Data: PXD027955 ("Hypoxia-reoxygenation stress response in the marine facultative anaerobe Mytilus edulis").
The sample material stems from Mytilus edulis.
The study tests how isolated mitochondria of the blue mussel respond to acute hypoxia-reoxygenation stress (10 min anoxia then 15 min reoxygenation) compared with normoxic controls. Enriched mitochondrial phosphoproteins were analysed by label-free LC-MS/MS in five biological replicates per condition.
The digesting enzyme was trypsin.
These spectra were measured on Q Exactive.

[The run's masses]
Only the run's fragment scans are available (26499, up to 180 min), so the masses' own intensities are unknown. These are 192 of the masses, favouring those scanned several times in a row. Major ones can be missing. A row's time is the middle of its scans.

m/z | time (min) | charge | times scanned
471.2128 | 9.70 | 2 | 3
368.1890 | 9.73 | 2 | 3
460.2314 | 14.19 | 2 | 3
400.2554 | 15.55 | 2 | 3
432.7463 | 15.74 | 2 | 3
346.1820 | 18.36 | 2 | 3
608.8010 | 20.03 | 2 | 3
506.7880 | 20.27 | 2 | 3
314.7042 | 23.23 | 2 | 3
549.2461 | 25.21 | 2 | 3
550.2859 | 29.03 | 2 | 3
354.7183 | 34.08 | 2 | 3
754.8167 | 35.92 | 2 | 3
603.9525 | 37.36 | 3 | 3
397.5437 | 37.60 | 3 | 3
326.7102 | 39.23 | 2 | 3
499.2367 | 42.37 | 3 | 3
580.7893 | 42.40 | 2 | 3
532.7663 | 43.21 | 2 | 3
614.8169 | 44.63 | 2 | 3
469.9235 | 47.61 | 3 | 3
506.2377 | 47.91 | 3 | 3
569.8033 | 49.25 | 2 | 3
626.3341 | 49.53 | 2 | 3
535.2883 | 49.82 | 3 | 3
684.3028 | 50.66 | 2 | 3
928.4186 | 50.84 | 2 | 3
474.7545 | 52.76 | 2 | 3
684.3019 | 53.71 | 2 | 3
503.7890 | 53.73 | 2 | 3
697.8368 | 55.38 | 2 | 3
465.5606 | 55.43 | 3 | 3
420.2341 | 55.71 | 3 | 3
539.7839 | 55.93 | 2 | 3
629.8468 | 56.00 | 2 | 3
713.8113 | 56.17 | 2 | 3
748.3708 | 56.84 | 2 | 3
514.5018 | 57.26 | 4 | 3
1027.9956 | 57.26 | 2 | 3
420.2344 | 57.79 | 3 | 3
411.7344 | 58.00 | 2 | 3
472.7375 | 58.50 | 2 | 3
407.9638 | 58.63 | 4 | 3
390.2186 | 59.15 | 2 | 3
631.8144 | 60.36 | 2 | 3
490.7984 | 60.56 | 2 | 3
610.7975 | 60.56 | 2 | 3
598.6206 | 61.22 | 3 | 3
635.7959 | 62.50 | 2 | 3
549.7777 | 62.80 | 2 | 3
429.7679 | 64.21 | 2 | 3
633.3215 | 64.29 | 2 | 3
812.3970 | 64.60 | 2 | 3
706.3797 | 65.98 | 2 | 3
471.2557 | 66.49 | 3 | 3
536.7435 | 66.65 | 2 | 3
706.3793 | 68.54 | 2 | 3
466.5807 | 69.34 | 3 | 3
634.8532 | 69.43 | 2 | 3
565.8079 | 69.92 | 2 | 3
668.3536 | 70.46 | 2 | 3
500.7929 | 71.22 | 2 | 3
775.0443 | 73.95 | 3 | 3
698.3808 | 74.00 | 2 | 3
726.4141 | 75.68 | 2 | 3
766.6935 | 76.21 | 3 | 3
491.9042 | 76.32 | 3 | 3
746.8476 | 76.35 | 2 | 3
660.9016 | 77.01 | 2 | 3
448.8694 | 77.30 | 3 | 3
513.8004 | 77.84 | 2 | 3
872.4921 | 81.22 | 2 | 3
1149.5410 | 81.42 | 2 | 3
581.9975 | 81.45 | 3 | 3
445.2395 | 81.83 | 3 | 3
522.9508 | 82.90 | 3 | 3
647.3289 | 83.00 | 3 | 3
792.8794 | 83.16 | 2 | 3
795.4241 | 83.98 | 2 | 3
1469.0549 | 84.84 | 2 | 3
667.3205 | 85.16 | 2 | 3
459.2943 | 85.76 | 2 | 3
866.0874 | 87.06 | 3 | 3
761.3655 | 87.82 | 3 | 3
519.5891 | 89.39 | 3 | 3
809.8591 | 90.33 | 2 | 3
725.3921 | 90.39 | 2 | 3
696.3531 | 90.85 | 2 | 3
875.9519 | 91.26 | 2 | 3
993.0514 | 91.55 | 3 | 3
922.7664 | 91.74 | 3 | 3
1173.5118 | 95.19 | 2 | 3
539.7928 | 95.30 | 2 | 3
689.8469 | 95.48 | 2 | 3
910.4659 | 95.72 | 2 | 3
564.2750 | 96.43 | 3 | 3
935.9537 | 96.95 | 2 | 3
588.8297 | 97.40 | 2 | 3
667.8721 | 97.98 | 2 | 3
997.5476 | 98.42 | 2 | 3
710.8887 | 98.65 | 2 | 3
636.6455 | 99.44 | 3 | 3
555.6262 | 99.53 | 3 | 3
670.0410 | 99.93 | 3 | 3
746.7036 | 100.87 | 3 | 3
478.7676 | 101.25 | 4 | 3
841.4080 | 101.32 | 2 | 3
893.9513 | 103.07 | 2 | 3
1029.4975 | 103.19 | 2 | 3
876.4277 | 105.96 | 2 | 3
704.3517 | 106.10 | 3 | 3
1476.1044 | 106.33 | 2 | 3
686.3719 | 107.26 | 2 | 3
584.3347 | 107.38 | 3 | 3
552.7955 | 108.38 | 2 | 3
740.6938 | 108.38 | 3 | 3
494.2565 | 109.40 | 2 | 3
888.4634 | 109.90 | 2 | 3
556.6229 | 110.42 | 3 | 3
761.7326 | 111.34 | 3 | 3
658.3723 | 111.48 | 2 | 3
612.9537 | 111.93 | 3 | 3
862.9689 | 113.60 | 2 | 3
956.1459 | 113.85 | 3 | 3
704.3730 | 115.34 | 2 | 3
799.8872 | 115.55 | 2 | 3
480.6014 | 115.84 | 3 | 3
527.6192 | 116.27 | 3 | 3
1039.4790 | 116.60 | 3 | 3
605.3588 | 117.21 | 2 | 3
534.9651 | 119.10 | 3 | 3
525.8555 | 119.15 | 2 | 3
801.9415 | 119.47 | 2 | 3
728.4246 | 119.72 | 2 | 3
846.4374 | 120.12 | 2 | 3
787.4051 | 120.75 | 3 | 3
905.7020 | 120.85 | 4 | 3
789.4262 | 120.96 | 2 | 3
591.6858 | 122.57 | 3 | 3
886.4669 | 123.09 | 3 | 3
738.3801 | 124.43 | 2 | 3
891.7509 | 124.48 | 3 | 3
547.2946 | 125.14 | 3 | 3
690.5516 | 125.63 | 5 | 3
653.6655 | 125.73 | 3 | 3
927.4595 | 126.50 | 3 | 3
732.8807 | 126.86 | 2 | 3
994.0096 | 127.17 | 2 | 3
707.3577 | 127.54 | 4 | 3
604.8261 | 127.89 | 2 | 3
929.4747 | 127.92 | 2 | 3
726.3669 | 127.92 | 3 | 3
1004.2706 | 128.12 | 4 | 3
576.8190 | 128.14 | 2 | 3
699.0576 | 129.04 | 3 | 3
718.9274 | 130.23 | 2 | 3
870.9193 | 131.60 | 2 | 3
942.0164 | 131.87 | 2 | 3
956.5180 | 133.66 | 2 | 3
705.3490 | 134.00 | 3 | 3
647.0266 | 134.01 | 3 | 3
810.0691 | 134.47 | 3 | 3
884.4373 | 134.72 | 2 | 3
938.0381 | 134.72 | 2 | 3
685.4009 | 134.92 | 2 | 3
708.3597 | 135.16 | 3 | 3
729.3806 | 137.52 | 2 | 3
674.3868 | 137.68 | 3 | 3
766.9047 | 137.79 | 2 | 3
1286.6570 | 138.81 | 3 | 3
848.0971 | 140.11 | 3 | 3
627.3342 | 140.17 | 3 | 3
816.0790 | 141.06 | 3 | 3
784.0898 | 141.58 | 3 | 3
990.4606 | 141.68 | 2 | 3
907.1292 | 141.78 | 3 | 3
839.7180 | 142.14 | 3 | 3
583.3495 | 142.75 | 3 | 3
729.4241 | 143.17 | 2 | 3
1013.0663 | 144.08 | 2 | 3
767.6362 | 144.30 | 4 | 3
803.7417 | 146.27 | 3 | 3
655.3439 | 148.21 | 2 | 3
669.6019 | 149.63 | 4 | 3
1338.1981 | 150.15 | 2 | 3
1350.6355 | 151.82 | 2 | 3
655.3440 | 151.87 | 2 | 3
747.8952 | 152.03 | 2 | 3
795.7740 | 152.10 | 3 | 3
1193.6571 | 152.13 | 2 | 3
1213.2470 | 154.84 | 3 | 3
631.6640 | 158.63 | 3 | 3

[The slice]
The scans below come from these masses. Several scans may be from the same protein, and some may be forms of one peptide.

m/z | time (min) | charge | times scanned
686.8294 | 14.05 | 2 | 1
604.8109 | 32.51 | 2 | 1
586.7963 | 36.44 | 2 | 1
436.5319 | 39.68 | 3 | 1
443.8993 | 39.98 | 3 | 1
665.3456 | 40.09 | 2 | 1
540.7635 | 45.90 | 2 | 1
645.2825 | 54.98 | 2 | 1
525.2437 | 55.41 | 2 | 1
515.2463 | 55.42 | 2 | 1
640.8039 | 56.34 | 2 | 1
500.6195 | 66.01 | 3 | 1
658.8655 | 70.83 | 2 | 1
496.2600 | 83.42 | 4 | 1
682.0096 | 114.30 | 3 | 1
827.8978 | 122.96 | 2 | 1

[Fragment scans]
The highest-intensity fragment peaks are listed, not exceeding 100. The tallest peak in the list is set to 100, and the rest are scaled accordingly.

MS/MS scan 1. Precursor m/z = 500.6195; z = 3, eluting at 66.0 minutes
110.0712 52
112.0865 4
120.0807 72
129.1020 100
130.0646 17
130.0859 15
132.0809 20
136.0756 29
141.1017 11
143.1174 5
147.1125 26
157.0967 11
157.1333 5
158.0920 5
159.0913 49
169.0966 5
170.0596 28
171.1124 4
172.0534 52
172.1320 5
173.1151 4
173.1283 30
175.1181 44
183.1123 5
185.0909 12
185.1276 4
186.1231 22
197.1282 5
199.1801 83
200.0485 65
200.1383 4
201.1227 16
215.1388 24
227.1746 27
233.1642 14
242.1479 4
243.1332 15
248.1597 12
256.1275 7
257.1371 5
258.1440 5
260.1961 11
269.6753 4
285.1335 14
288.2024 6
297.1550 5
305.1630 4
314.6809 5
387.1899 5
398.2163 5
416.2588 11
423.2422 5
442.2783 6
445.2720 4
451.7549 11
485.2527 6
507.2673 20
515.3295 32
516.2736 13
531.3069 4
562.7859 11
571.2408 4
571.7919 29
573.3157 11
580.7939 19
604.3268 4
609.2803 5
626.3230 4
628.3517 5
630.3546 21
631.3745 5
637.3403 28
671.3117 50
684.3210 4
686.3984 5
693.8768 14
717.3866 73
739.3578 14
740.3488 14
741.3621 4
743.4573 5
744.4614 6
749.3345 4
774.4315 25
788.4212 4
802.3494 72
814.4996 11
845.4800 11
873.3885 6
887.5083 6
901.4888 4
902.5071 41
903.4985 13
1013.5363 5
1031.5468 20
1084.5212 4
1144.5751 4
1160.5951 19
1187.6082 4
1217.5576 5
Rank 1: ILIEEGKSDVQLR
Confidence in the match: high
From: Tyrosine-protein kinase (MEDL_33997, A0A8S3SQZ9)
Fragment ions: [(112.0865, "imm(R-NH3)"), (158.0920, "y1-NH3"), (175.1181, "y1"), (199.1801, "a2"), (227.1746, "b2"), (288.2024, "y2"), (416.2588, "y3"), (423.2422, "y7 2+"), (451.7549, "y8 2+"), (507.2673, "y9-H2O 2+"), (515.3295, "y4"), (516.2736, "y9 2+"), (571.7919, "y10-H2O 2+"), (580.7939, "y10 2+"), (630.3546, "y5"), (637.3403, "y11 2+"), (693.8768, "y12 2+"), (717.3866, "y6"), (845.4800, "y7"), (902.5071, "y8"), (1013.5363, "y9-H2O"), (1031.5468, "y9"), (1160.5951, "y10")]

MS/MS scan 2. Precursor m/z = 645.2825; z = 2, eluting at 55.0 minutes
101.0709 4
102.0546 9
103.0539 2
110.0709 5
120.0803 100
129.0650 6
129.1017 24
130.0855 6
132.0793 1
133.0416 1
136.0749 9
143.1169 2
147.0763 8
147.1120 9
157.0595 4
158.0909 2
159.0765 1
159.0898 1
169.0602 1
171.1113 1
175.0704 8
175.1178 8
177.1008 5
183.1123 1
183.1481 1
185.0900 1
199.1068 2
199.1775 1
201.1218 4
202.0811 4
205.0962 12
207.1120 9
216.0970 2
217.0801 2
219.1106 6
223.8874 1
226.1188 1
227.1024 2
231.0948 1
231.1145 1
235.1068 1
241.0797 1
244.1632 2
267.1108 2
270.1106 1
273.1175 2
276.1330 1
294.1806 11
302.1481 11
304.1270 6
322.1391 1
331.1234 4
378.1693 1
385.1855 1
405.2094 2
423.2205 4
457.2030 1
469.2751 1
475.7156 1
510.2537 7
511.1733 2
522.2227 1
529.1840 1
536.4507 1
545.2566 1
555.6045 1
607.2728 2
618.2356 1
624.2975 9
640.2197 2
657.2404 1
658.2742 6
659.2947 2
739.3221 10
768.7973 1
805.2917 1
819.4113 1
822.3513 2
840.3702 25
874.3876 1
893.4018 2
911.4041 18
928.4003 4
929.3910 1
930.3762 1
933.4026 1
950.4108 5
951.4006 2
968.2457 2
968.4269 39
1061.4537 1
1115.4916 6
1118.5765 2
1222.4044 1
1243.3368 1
Rank 1: SSFGATDNSEFK
Confidence in the match: medium
Fragment ions: [(101.0709, "int(GA-CO)"), (102.0546, "imm(E)"), (120.0803, "imm(F)"), (129.0650, "int(GA)"), (129.1017, "y1-H2O"), (130.0855, "y1-NH3"), (147.0763, "a2"), (147.1120, "y1"), (157.0595, "b2-H2O"), (175.0704, "b2"), (177.1008, "int(FG-CO)"), (202.0811, "int(NS)"), (205.0962, "int(FG)"), (207.1120, "int(SF-CO)"), (217.0801, "int(TD)"), (235.1068, "int(SF)"), (276.1330, "int(FGA)"), (294.1806, "y2"), (304.1270, "b3-H2O"), (322.1391, "b3"), (331.1234, "int(TDN)"), (405.2094, "y3-H2O"), (423.2205, "y3"), (475.7156, "y9-H2O 2+"), (510.2537, "y4"), (607.2728, "y5-NH3"), (624.2975, "y5"), (739.3221, "y6"), (822.3513, "y7-H2O"), (840.3702, "y7"), (893.4018, "y8-H2O"), (911.4041, "y8"), (950.4108, "y9-H2O"), (951.4006, "y9-NH3"), (968.4269, "y9"), (1115.4916, "y10")]

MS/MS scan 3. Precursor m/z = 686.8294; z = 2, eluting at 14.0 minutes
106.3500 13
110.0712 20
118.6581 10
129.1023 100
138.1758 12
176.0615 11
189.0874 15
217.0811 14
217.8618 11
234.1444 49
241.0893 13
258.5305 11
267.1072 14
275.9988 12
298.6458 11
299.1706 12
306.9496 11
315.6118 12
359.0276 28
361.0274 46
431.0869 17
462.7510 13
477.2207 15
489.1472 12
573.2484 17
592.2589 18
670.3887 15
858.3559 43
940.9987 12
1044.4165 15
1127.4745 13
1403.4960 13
Rank 1: KVTWHEDQDSK
Confidence in the match: fairly high
From: ATAD3A_B (MEDL_49140, A0A8S3TS71)
Fragment ions: [(110.0712, "imm(H)"), (129.1023, "y1-H2O"), (234.1444, "y2"), (573.2484, "y9 2+"), (592.2589, "y5"), (858.3559, "y7"), (1127.4745, "y9-H2O")]

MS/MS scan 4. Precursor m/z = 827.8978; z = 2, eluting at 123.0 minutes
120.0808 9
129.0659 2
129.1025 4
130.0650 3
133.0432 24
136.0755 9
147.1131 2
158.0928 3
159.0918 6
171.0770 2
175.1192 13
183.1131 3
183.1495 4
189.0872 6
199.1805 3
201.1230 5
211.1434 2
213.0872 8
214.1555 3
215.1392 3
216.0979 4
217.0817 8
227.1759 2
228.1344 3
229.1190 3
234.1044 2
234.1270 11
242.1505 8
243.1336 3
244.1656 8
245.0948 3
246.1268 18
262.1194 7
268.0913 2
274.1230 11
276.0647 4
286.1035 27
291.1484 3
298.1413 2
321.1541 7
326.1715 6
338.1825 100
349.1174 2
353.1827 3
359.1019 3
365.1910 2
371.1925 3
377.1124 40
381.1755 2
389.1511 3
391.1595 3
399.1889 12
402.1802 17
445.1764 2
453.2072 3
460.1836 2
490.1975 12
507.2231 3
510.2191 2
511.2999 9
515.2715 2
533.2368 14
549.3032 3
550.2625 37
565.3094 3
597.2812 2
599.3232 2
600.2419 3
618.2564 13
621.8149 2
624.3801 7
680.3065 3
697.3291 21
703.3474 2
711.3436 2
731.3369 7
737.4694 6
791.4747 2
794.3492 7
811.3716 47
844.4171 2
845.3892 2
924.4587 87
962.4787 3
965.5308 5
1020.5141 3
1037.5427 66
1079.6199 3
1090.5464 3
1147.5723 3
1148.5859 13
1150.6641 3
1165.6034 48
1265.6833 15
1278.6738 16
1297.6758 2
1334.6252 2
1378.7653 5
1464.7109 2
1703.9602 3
Rank 1: TDC[Carbamidomethyl]LQILNFPDYR
Confidence in the match: high
From: Tyrosine-protein kinase (MEDL_33997, A0A8S3SQZ9)
Fragment ions: [(120.0808, "imm(F)"), (133.0432, "imm(C(cam))"), (136.0755, "imm(Y)"), (158.0928, "y1-NH3"), (175.1192, "y1"), (189.0872, "a2"), (199.1805, "int(IL-CO)"), (213.0872, "int(PD)"), (214.1555, "int(LQ-CO)"), (217.0817, "b2"), (227.1759, "int(IL)"), (228.1344, "int(LN)"), (242.1505, "int(LQ)"), (246.1268, "int(C[Carbamidomethyl]L-CO)"), (262.1194, "int(NF)"), (274.1230, "int(C[Carbamidomethyl]L)"), (276.0647, "int(DC[Carbamidomethyl])"), (321.1541, "y2-NH3"), (338.1825, "y2"), (349.1174, "a3"), (359.1019, "b3-H2O"), (377.1124, "b3"), (389.1511, "int(DC[Carbamidomethyl]L)"), (402.1802, "int(C[Carbamidomethyl]LQ)"), (453.2072, "y3"), (490.1975, "b4"), (533.2368, "y4-NH3"), (550.2625, "y4"), (600.2419, "b5-H2O"), (618.2564, "b5"), (680.3065, "y5-NH3"), (697.3291, "y5"), (703.3474, "a6"), (711.3436, "y11-NH3 2+"), (731.3369, "b6"), (794.3492, "y6-NH3"), (811.3716, "y6"), (844.4171, "b7"), (924.4587, "y7"), (1020.5141, "y8-NH3"), (1037.5427, "y8"), (1148.5859, "y9-NH3"), (1165.6034, "y9"), (1278.6738, "y10")]

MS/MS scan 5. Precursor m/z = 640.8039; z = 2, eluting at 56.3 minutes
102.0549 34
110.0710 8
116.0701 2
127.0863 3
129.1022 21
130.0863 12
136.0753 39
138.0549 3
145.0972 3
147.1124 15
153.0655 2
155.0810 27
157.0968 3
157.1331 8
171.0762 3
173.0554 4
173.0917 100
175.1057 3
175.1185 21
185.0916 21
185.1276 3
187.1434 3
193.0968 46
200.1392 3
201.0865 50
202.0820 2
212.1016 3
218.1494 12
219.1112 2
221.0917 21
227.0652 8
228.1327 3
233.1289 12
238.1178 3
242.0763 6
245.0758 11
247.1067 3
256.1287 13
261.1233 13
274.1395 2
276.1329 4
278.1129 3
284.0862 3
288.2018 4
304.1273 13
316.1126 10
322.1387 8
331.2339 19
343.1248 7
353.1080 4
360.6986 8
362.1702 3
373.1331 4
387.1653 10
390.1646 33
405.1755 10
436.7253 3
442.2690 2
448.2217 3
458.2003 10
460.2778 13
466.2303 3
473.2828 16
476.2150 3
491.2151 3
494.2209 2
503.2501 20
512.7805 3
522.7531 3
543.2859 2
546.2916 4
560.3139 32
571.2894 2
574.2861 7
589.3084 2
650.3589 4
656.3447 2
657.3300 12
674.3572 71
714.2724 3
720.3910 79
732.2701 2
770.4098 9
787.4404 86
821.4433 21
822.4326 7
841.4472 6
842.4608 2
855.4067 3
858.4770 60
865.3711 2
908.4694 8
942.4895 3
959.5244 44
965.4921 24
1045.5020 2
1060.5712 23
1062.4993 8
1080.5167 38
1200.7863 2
Rank 1: AEDGSTPYELAK
Confidence in the match: high
From: Tyrosine-protein kinase (MEDL_33997, A0A8S3SQZ9)
Fragment ions: [(102.0549, "imm(E)"), (129.1022, "y1-H2O"), (130.0863, "y1-NH3"), (136.0753, "imm(Y)"), (147.1124, "y1"), (173.0917, "a2"), (200.1392, "y2-H2O"), (201.0865, "b2"), (218.1494, "y2"), (316.1126, "b3"), (331.2339, "y3"), (360.6986, "y6 2+"), (362.1702, "int(TPY)"), (373.1331, "b4"), (390.1646, "int(PYE)"), (442.2690, "y4-H2O"), (460.2778, "y4"), (491.2151, "int(TPYE)"), (503.2501, "int(PYEL)"), (574.2861, "int(PYELA)"), (720.3910, "y6"), (821.4433, "y7"), (908.4694, "y8"), (965.4921, "y9"), (1062.4993, "y10-H2O"), (1080.5167, "y10")]

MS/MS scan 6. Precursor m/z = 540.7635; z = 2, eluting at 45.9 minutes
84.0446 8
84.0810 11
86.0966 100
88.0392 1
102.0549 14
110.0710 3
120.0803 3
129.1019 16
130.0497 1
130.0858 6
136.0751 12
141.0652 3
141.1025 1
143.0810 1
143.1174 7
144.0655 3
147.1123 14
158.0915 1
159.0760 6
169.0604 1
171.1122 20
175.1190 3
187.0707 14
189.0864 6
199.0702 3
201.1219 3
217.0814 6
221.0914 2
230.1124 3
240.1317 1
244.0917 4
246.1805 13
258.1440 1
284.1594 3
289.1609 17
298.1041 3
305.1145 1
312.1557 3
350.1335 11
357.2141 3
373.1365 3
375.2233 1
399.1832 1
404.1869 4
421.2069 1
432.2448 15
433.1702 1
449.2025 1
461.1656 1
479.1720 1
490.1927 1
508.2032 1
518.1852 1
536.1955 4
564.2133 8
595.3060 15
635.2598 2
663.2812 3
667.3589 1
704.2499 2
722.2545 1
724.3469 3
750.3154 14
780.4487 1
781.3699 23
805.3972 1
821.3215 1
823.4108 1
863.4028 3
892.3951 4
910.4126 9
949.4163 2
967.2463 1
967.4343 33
Rank 1: LGEGEYGEVK
Confidence in the match: high
From: Tyrosine-protein kinase (MEDL_33997, A0A8S3SQZ9)
Fragment ions: [(84.0446, "imm(E-H2O)"), (84.0810, "imm(K-NH3)"), (86.0966, "imm(L/I)"), (102.0549, "imm(E)"), (129.1019, "y1-H2O"), (130.0858, "y1-NH3"), (136.0751, "imm(Y)"), (143.1174, "a2"), (147.1123, "y1"), (159.0760, "int(GE-CO)"), (169.0604, "int(GE-H2O)"), (171.1122, "b2"), (187.0707, "int(GE)"), (221.0914, "int(YG)"), (244.0917, "int(GEG)"), (246.1805, "y2"), (350.1335, "int(GEY)"), (357.2141, "y3-H2O"), (373.1365, "int(GEGE)"), (375.2233, "y3"), (432.2448, "y4"), (449.2025, "int(YGEV)"), (479.1720, "int(EGEY)"), (595.3060, "y5"), (724.3469, "y6"), (781.3699, "y7"), (892.3951, "y8-H2O"), (910.4126, "y8"), (949.4163, "y9-H2O"), (967.4343, "y9")]

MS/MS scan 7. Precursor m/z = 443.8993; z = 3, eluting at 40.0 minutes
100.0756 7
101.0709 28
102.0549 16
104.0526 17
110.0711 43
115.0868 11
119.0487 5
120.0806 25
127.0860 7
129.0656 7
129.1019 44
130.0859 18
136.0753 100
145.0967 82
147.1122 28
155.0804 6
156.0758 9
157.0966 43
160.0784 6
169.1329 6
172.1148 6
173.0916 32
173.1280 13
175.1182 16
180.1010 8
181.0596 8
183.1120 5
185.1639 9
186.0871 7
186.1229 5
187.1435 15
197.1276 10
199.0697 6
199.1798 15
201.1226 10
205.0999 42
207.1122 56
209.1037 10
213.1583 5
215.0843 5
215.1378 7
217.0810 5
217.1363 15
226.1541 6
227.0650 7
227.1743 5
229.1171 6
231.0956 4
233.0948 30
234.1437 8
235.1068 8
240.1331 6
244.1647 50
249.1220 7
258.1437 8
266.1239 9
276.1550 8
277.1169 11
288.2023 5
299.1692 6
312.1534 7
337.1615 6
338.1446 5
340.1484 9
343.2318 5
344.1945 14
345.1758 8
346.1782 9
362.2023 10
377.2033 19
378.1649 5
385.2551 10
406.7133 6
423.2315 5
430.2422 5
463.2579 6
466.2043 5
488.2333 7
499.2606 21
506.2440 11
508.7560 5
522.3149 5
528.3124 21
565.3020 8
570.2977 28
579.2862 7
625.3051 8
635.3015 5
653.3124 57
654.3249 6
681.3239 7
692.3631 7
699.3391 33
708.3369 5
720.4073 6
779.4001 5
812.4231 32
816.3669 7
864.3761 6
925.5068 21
Rank 1: TATMLLEAHQSK
Confidence in the match: high
From: Tyrosine-protein kinase (MEDL_33997, A0A8S3SQZ9)
Fragment ions: [(101.0709, "imm(Q)"), (102.0549, "imm(E)"), (104.0526, "imm(M)"), (110.0711, "imm(H)"), (129.1019, "y1-H2O"), (130.0859, "y1-NH3"), (145.0967, "a2"), (147.1122, "y1"), (155.0804, "b2-H2O"), (173.0916, "b2"), (234.1437, "y2"), (337.1615, "int(AHQ)"), (338.1446, "int(EAH)"), (344.1945, "y3-H2O"), (345.1758, "y3-NH3"), (346.1782, "int(TML)"), (362.2023, "y3"), (406.7133, "y7 2+"), (463.2579, "y8 2+"), (466.2043, "int(EAHQ)"), (499.2606, "y4"), (570.2977, "y5"), (681.3239, "y6-H2O"), (699.3391, "y6"), (812.4231, "y7"), (925.5068, "y8")]

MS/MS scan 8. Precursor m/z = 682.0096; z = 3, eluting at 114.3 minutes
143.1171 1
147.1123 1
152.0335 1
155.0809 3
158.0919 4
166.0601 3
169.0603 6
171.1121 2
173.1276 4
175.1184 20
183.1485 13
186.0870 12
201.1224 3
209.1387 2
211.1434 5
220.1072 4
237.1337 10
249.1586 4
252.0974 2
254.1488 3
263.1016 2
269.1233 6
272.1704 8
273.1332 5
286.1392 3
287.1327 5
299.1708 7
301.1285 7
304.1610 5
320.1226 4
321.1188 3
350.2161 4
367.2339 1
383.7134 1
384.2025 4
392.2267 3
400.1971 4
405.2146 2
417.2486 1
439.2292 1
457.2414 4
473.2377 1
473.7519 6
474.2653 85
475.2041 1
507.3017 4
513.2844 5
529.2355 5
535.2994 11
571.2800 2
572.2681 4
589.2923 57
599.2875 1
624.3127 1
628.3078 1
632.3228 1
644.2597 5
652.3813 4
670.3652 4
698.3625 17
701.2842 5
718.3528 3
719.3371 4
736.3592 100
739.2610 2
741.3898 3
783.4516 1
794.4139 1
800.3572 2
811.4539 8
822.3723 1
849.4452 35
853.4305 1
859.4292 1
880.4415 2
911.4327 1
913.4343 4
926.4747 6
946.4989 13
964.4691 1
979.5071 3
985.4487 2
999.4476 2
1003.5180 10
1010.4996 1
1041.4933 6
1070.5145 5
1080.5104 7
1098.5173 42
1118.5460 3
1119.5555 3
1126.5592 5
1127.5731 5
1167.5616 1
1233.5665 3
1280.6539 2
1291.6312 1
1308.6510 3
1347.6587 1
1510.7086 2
Rank 1: GQLVHYIDDGPLFDGLER
Confidence in the match: high
From: Tyrosine-protein kinase (MEDL_33997, A0A8S3SQZ9)
Fragment ions: [(143.1171, "int(GL-CO)"), (155.0809, "int(GP)"), (158.0919, "a2"), (169.0603, "b2-NH3"), (171.1121, "int(GL)"), (175.1184, "y1"), (183.1485, "int(PL-CO)"), (186.0870, "b2"), (209.1387, "int(VH-CO)"), (211.1434, "int(PL)"), (237.1337, "int(VH)"), (263.1016, "int(FD)"), (273.1332, "int(HY-CO)"), (286.1392, "int(DGL)"), (287.1327, "y2-NH3"), (299.1708, "b3"), (301.1285, "int(HY)"), (304.1610, "y2"), (320.1226, "int(FDG)"), (350.2161, "int(LVH)"), (400.1971, "int(VHY)"), (417.2486, "y3"), (457.2414, "y4-NH3"), (473.2377, "int(PLFD)"), (473.7519, "y8 2+"), (474.2653, "y4"), (507.3017, "a5"), (513.2844, "int(LVHY)"), (529.2355, "int(HYID)"), (535.2994, "b5"), (571.2800, "y5-H2O"), (572.2681, "y5-NH3"), (589.2923, "y5"), (670.3652, "a6"), (698.3625, "b6"), (718.3528, "y6-H2O"), (719.3371, "y6-NH3"), (736.3592, "y6"), (783.4516, "a7"), (794.4139, "b7-NH3"), (811.4539, "b7"), (849.4452, "y7"), (926.4747, "b8"), (946.4989, "y8"), (1003.5180, "y9"), (1041.4933, "b9"), (1080.5104, "b10-H2O"), (1098.5173, "b10"), (1118.5460, "y10"), (1119.5555, "y10 M+1"), (1233.5665, "y11"), (1280.6539, "a12"), (1291.6312, "b12-NH3"), (1308.6510, "b12")]

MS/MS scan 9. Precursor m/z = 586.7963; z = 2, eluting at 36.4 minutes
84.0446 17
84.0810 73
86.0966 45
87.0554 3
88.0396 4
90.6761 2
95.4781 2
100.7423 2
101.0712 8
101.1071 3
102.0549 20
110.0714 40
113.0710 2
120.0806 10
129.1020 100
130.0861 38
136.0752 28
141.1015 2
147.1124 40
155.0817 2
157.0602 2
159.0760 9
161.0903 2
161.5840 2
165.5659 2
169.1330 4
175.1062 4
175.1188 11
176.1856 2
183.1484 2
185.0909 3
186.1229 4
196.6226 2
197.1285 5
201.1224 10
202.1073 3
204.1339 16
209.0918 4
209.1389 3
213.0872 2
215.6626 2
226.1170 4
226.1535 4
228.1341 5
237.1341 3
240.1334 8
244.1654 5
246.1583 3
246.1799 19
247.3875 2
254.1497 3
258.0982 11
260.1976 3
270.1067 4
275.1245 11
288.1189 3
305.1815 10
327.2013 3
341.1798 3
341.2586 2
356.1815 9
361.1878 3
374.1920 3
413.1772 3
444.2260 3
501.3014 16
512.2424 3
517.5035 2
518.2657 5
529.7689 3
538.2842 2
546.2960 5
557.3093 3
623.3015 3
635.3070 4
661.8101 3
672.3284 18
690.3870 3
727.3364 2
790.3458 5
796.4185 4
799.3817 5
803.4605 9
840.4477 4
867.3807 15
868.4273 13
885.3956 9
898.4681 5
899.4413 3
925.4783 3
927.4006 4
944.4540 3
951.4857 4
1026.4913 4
Rank 1: HHVFNYEVK
Confidence in the match: fairly high
From: Tyrosine-protein kinase (MEDL_33997, A0A8S3SQZ9)
Fragment ions: [(84.0446, "imm(E-H2O)"), (84.0810, "imm(K-NH3)"), (87.0554, "imm(N)"), (101.1071, "imm(K)"), (102.0549, "imm(E)"), (110.0714, "imm(H)"), (120.0806, "imm(F)"), (129.1020, "y1-H2O"), (130.0861, "y1-NH3"), (136.0752, "imm(Y)"), (147.1124, "y1"), (246.1799, "y2"), (275.1245, "b2"), (356.1815, "b3-H2O"), (361.1878, "int(VFN)"), (374.1920, "b3"), (518.2657, "y8 2+"), (538.2842, "y4"), (635.3070, "b5"), (898.4681, "y7"), (927.4006, "b7"), (1026.4913, "b8")]

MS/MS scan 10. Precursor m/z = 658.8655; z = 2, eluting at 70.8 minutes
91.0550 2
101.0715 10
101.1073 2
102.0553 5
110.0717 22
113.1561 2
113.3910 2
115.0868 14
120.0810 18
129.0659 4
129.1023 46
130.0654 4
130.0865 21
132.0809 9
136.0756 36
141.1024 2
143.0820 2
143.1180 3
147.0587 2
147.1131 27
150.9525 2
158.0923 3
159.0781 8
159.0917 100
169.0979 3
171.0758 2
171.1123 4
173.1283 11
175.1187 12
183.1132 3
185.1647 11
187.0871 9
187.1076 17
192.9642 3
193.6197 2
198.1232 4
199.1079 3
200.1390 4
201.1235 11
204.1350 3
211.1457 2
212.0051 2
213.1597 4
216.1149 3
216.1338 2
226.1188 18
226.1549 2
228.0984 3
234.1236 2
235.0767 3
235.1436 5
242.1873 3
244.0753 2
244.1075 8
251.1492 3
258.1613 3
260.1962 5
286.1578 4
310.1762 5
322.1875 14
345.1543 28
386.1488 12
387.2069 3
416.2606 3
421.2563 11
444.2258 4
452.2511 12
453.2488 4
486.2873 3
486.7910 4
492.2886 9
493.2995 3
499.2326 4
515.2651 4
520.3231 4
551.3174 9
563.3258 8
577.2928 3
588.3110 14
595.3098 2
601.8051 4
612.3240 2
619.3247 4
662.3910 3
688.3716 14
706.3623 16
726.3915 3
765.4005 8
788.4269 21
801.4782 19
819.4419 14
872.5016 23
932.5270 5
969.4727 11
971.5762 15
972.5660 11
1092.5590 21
Rank 1: TGWVALHVAAYK via the M+1 peak
Confidence in the match: high
From: Tyrosine-protein kinase (MEDL_33997, A0A8S3SQZ9)
Fragment ions: [(101.1073, "imm(K)"), (110.0717, "imm(H)"), (129.1023, "y1-H2O"), (130.0865, "y1-NH3"), (136.0756, "imm(Y)"), (147.1131, "y1"), (159.0781, "b2"), (159.0917, "imm(W)"), (310.1762, "y2"), (322.1875, "int(ALH)"), (345.1543, "b3"), (421.2563, "int(VALH)"), (444.2258, "b4"), (452.2511, "y4"), (486.2873, "y9 2+"), (486.7910, "y9 2+ M+1"), (515.2651, "b5"), (551.3174, "y5"), (688.3716, "y6"), (765.4005, "b7"), (872.5016, "y8"), (971.5762, "y9")]

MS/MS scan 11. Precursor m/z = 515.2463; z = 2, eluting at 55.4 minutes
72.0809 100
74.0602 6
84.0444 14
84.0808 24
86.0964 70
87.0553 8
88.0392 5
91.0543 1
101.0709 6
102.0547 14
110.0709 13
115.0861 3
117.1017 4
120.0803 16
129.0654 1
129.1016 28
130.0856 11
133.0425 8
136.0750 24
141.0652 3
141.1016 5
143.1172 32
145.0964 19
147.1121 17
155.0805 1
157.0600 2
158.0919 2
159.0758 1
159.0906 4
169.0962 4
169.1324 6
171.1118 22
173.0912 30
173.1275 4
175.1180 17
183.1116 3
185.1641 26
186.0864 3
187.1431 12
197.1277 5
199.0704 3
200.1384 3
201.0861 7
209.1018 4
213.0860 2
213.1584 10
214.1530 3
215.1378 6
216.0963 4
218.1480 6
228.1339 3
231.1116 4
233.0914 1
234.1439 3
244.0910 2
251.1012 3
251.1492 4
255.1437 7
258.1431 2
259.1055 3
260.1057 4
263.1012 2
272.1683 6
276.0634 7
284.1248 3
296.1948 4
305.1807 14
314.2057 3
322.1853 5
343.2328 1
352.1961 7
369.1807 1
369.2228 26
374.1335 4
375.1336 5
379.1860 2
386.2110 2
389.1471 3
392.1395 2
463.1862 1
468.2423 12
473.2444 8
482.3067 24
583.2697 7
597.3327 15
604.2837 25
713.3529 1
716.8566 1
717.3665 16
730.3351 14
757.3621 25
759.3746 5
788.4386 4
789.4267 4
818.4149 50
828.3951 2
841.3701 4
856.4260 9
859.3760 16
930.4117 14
Rank 1: VAEFDYSAK
Confidence in the match: high
From: ATAD3A_B (MEDL_49140, A0A8S3TS71)
Fragment ions: [(72.0809, "imm(V)"), (84.0444, "imm(E-H2O)"), (84.0808, "imm(K-NH3)"), (88.0392, "imm(D)"), (102.0547, "imm(E)"), (120.0803, "imm(F)"), (129.1016, "y1-H2O"), (130.0856, "y1-NH3"), (136.0750, "imm(Y)"), (143.1172, "a2"), (147.1121, "y1"), (171.1118, "b2"), (200.1384, "y2-H2O"), (218.1480, "y2"), (305.1807, "y3"), (374.1335, "int(EFD-H2O)"), (392.1395, "int(EFD)"), (468.2423, "y4"), (583.2697, "y5"), (730.3351, "y6"), (841.3701, "y7-H2O"), (859.3760, "y7"), (930.4117, "y8")]
Probable co-eluting peptide: TAVC[Carbamidomethyl]DIPPR, 2+, precursor 514.76. Ions: b2 173.0912, y1 175.1180, y2 272.1683, y3 369.2228, y4 482.3067, y5 597.3327, y6 757.3621, y7 856.4260

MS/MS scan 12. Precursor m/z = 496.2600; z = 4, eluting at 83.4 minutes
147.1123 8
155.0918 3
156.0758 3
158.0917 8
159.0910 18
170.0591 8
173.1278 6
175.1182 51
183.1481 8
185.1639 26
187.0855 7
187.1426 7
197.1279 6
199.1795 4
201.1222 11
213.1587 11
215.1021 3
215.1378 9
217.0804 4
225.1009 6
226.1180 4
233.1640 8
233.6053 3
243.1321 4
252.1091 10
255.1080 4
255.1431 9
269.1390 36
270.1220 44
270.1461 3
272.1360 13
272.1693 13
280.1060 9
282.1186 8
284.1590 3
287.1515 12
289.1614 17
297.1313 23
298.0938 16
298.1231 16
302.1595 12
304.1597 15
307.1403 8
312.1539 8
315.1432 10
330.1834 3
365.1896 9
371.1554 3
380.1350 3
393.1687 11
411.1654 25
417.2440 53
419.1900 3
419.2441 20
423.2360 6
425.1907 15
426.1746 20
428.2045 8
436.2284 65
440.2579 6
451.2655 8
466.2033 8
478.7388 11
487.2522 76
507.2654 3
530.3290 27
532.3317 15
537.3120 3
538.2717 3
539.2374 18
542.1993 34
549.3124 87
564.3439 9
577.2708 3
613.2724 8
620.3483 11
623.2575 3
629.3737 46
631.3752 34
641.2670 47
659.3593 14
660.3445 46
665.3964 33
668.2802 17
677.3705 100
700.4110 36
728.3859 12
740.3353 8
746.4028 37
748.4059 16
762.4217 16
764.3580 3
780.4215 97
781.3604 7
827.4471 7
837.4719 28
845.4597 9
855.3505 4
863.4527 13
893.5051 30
Rank 1: HC[Carbamidomethyl]IQELLNHHAPLFPR
Confidence in the match: high
From: Tyrosine-protein kinase (MEDL_33997, A0A8S3SQZ9)
Fragment ions: [(158.0917, "y1-NH3"), (175.1182, "y1"), (255.1431, "y2-NH3"), (270.1220, "b4 2+"), (272.1693, "y2"), (298.0938, "b2"), (393.1687, "b3-H2O"), (419.2441, "y3"), (428.2045, "b10 3+"), (532.3317, "y4"), (539.2374, "b4"), (629.3737, "y5"), (668.2802, "b5"), (700.4110, "y6"), (781.3604, "b6"), (837.4719, "y7")]
Probable co-eluting peptide: VLDTLYLR, 2+, precursor 496.79. Ions: b2 213.1587, y3 451.2655, y4 564.3439, y5 665.3964, y6 780.4215, y7 893.5051

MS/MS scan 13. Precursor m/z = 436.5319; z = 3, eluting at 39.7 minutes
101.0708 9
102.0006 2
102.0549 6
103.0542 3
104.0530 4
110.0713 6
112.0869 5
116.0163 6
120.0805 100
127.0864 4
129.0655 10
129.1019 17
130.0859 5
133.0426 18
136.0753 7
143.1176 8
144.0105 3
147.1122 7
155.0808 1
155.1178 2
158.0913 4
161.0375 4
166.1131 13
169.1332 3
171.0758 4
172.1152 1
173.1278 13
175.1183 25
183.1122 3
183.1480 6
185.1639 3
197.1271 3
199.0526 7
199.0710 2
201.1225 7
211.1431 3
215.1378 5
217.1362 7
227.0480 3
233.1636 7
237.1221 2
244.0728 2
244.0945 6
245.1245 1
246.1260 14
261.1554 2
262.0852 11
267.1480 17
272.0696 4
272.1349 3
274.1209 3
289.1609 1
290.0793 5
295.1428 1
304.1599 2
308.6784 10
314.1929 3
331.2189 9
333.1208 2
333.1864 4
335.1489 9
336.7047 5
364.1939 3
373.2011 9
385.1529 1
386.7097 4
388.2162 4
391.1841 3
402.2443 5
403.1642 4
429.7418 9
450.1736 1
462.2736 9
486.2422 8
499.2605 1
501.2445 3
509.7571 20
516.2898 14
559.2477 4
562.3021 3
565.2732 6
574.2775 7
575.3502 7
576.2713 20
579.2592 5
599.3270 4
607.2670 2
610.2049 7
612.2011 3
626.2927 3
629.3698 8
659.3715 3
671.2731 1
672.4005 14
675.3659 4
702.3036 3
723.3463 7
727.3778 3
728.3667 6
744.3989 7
Rank 1: C[Carbamidomethyl]EC[Carbamidomethyl]IELGDRR
Confidence in the match: high
From: Transmembrane protein 50B,Transmembrane protein 50A (MEDL_18900, A0A8S3RCF2)
Fragment ions: [(102.0549, "imm(E)"), (112.0869, "imm(R-NH3)"), (133.0426, "a1"), (158.0913, "y1-NH3"), (166.1131, "y2 2+"), (175.1183, "y1"), (262.0852, "a2"), (272.0696, "b2-H2O"), (290.0793, "b2"), (308.6784, "y5 2+"), (314.1929, "y2-NH3"), (331.2189, "y2"), (364.1939, "y6-H2O 2+"), (373.2011, "y6 2+"), (385.1529, "int(EC[Carbamidomethyl]I-H2O)"), (403.1642, "int(EC[Carbamidomethyl]I)"), (429.7418, "y7 2+"), (486.2422, "y4-NH3"), (501.2445, "y8-NH3 2+"), (509.7571, "y8 2+"), (565.2732, "y9-H2O 2+"), (574.2775, "y9 2+"), (599.3270, "y5-NH3"), (727.3778, "y6-H2O"), (728.3667, "y6-NH3")]

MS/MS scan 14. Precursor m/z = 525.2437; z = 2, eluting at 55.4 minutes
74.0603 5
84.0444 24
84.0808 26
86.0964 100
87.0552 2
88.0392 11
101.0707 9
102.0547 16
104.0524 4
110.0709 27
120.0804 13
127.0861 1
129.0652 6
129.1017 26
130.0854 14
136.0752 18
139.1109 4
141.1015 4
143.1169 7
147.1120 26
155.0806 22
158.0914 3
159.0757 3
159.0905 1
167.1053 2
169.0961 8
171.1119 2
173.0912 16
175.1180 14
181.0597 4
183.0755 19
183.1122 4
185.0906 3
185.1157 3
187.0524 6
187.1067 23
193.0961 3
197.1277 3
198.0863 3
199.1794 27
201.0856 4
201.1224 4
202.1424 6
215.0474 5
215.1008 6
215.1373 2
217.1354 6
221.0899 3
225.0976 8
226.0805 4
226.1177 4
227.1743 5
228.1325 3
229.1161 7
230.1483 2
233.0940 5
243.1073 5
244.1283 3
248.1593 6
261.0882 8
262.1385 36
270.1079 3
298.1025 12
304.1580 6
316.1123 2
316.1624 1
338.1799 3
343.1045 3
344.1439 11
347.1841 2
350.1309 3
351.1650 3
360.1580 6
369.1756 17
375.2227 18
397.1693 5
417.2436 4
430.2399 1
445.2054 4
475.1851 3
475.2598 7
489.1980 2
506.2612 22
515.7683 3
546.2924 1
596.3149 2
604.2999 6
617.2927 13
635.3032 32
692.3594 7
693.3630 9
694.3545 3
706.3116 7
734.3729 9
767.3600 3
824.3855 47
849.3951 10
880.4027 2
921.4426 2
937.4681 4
Rank 1: EADVEMIDK
Confidence in the match: high
From: Tyrosine-protein kinase (MEDL_33997, A0A8S3SQZ9)
Fragment ions: [(84.0444, "imm(E-H2O)"), (84.0808, "imm(K-NH3)"), (86.0964, "imm(L/I)"), (88.0392, "imm(D)"), (102.0547, "a1"), (104.0524, "imm(M)"), (129.1017, "y1-H2O"), (130.0854, "y1-NH3"), (147.1120, "y1"), (173.0912, "a2"), (183.0755, "b2-H2O"), (201.0856, "b2"), (244.1283, "y2-H2O"), (262.1385, "y2"), (298.1025, "b3-H2O"), (316.1123, "b3"), (344.1439, "int(DVE)"), (360.1580, "int(VEM)"), (375.2227, "y3"), (397.1693, "b4-H2O"), (475.1851, "int(DVEM)"), (489.1980, "int(EMID)"), (506.2612, "y4"), (617.2927, "y5-H2O"), (635.3032, "y5"), (734.3729, "y6"), (849.3951, "y7")]

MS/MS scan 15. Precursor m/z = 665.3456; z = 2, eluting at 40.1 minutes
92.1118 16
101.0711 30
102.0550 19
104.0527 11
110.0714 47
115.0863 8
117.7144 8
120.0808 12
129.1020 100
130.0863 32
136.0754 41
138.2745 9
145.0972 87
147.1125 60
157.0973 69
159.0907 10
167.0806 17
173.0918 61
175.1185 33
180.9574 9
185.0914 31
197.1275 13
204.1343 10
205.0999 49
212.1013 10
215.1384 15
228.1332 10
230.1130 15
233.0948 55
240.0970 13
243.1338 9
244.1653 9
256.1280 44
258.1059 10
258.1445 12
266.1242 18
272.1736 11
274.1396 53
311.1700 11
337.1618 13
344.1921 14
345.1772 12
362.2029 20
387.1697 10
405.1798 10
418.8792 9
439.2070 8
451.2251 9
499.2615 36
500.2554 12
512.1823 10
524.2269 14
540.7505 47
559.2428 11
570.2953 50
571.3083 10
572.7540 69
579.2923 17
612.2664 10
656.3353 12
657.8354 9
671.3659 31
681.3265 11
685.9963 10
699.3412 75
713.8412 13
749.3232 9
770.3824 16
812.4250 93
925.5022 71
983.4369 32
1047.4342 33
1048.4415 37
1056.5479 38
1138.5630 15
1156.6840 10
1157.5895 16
Same neutral mass as scan 7, in a different charge state and at about the same time. The peaks in common include that scan's b2, y1, y3, y4, y5, y6, y7 and y8.
Rank 1: TATMLLEAHQSK
Confidence in the match: high
From: Tyrosine-protein kinase (MEDL_33997, A0A8S3SQZ9)
Fragment ions: [(101.0711, "imm(Q)"), (102.0550, "imm(E)"), (104.0527, "imm(M)"), (110.0714, "imm(H)"), (129.1020, "y1-H2O"), (130.0863, "y1-NH3"), (145.0972, "a2"), (147.1125, "y1"), (173.0918, "b2"), (205.0999, "int(TM-CO)"), (215.1384, "int(LE-CO)"), (233.0948, "int(TM)"), (243.1338, "int(LE)"), (256.1280, "b3-H2O"), (266.1242, "int(HQ)"), (274.1396, "b3"), (337.1618, "int(AHQ)"), (344.1921, "y3-H2O"), (345.1772, "y3-NH3"), (362.2029, "y3"), (387.1697, "b4-H2O"), (405.1798, "b4"), (499.2615, "y4"), (500.2554, "b5-H2O"), (570.2953, "y5"), (656.3353, "prec-H2O 2+"), (681.3265, "y6-H2O"), (699.3412, "y6"), (812.4250, "y7"), (925.5022, "y8"), (1056.5479, "y9"), (1157.5895, "y10")]

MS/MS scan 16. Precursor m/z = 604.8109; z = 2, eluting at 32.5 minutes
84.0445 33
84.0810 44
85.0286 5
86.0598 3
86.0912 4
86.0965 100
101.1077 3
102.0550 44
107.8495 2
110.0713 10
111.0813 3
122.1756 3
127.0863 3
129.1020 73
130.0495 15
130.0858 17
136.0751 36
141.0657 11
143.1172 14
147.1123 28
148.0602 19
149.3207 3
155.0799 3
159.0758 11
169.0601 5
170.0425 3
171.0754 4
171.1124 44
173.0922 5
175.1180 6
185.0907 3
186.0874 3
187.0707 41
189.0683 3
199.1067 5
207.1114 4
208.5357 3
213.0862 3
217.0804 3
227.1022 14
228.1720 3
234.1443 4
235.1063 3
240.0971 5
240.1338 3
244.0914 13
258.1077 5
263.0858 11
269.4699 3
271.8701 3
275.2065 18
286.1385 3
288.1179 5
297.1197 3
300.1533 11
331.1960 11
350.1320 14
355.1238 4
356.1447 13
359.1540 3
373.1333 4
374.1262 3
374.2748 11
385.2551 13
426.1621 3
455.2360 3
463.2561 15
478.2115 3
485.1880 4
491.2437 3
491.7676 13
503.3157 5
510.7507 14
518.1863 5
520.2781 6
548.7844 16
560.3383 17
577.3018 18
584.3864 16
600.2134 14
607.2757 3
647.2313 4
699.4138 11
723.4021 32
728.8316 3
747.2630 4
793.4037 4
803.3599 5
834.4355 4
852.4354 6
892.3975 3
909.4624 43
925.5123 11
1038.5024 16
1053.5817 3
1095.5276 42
Compared with scan 6, this peptide measures about 128.09 Da heavier. The peaks in common include scan 6's b2 and y1. Shifted by that mass: scan 6's y2 to 374.2748 (y3 here), y3 to 503.3157 (y4 here), y4 to 560.3383 (y5 here), y5 to 723.4021 (y6 here), y6 to 852.4354 (y7 here).
Rank 1: LGEGEYGEVKK
Confidence in the match: high
From: Tyrosine-protein kinase (MEDL_33997, A0A8S3SQZ9)
Fragment ions: [(84.0445, "imm(E-H2O)"), (84.0810, "imm(K-NH3)"), (86.0965, "imm(L/I)"), (101.1077, "imm(K)"), (102.0550, "imm(E)"), (129.1020, "y1-H2O"), (130.0858, "y1-NH3"), (136.0751, "imm(Y)"), (143.1172, "a2"), (147.1123, "y1"), (171.1124, "b2"), (244.0914, "int(GEG)"), (275.2065, "y2"), (286.1385, "int(GEV)"), (300.1533, "b3"), (350.1320, "int(GEY)"), (373.1333, "int(GEGE)"), (374.2748, "y3"), (455.2360, "y8 2+"), (503.3157, "y4"), (510.7507, "y9-H2O 2+"), (560.3383, "y5"), (723.4021, "y6"), (834.4355, "y7-H2O"), (852.4354, "y7"), (909.4624, "y8"), (1038.5024, "y9"), (1095.5276, "y10")]

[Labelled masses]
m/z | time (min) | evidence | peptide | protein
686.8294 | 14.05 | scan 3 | KVTWHEDQDSK | ATAD3A_B (A0A8S3TS71)
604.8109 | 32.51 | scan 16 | LGEGEYGEVKK | Tyrosine-protein kinase (A0A8S3SQZ9)
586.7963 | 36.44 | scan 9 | HHVFNYEVK | Tyrosine-protein kinase (A0A8S3SQZ9)
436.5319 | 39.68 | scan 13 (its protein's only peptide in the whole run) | C[Carbamidomethyl]EC[Carbamidomethyl]IELGDRR | Transmembrane protein 50B,Transmembrane protein 50A (A0A8S3RCF2) (rests on one peptide)
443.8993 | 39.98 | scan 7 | TATMLLEAHQSK | Tyrosine-protein kinase (A0A8S3SQZ9)
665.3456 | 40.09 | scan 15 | TATMLLEAHQSK | Tyrosine-protein kinase (A0A8S3SQZ9)
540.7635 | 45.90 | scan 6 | LGEGEYGEVK | Tyrosine-protein kinase (A0A8S3SQZ9)
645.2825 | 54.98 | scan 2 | SSFGATDNSEFK (uncertain) | -
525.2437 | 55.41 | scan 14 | EADVEMIDK | Tyrosine-protein kinase (A0A8S3SQZ9)
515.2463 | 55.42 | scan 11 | VAEFDYSAK | ATAD3A_B (A0A8S3TS71)
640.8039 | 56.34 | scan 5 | AEDGSTPYELAK | Tyrosine-protein kinase (A0A8S3SQZ9)
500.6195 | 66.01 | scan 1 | ILIEEGKSDVQLR | Tyrosine-protein kinase (A0A8S3SQZ9)
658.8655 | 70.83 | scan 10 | TGWVALHVAAYK via the M+1 peak | Tyrosine-protein kinase (A0A8S3SQZ9)
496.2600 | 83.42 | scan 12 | HC[Carbamidomethyl]IQELLNHHAPLFPR | Tyrosine-protein kinase (A0A8S3SQZ9)
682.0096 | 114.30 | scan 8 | GQLVHYIDDGPLFDGLER | Tyrosine-protein kinase (A0A8S3SQZ9)
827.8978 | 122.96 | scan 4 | TDC[Carbamidomethyl]LQILNFPDYR | Tyrosine-protein kinase (A0A8S3SQZ9)

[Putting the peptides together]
- Scans 1, 4, 5, 6, 7, 8, 9, 10, 12, 14, 15 and 16: 11 peptides of Tyrosine-protein kinase (MEDL_33997, A0A8S3SQZ9). These scans cover residues 218-226, 246-258, 262-273, 277-304, 309-321, 339-350, 374-382, 388-405 and 528-538 of its 809 residues.
- Scans 3 and 11: 2 peptides of ATAD3A_B (MEDL_49140, A0A8S3TS71). These scans cover residues 501-509 and 780-790 of its 815 residues.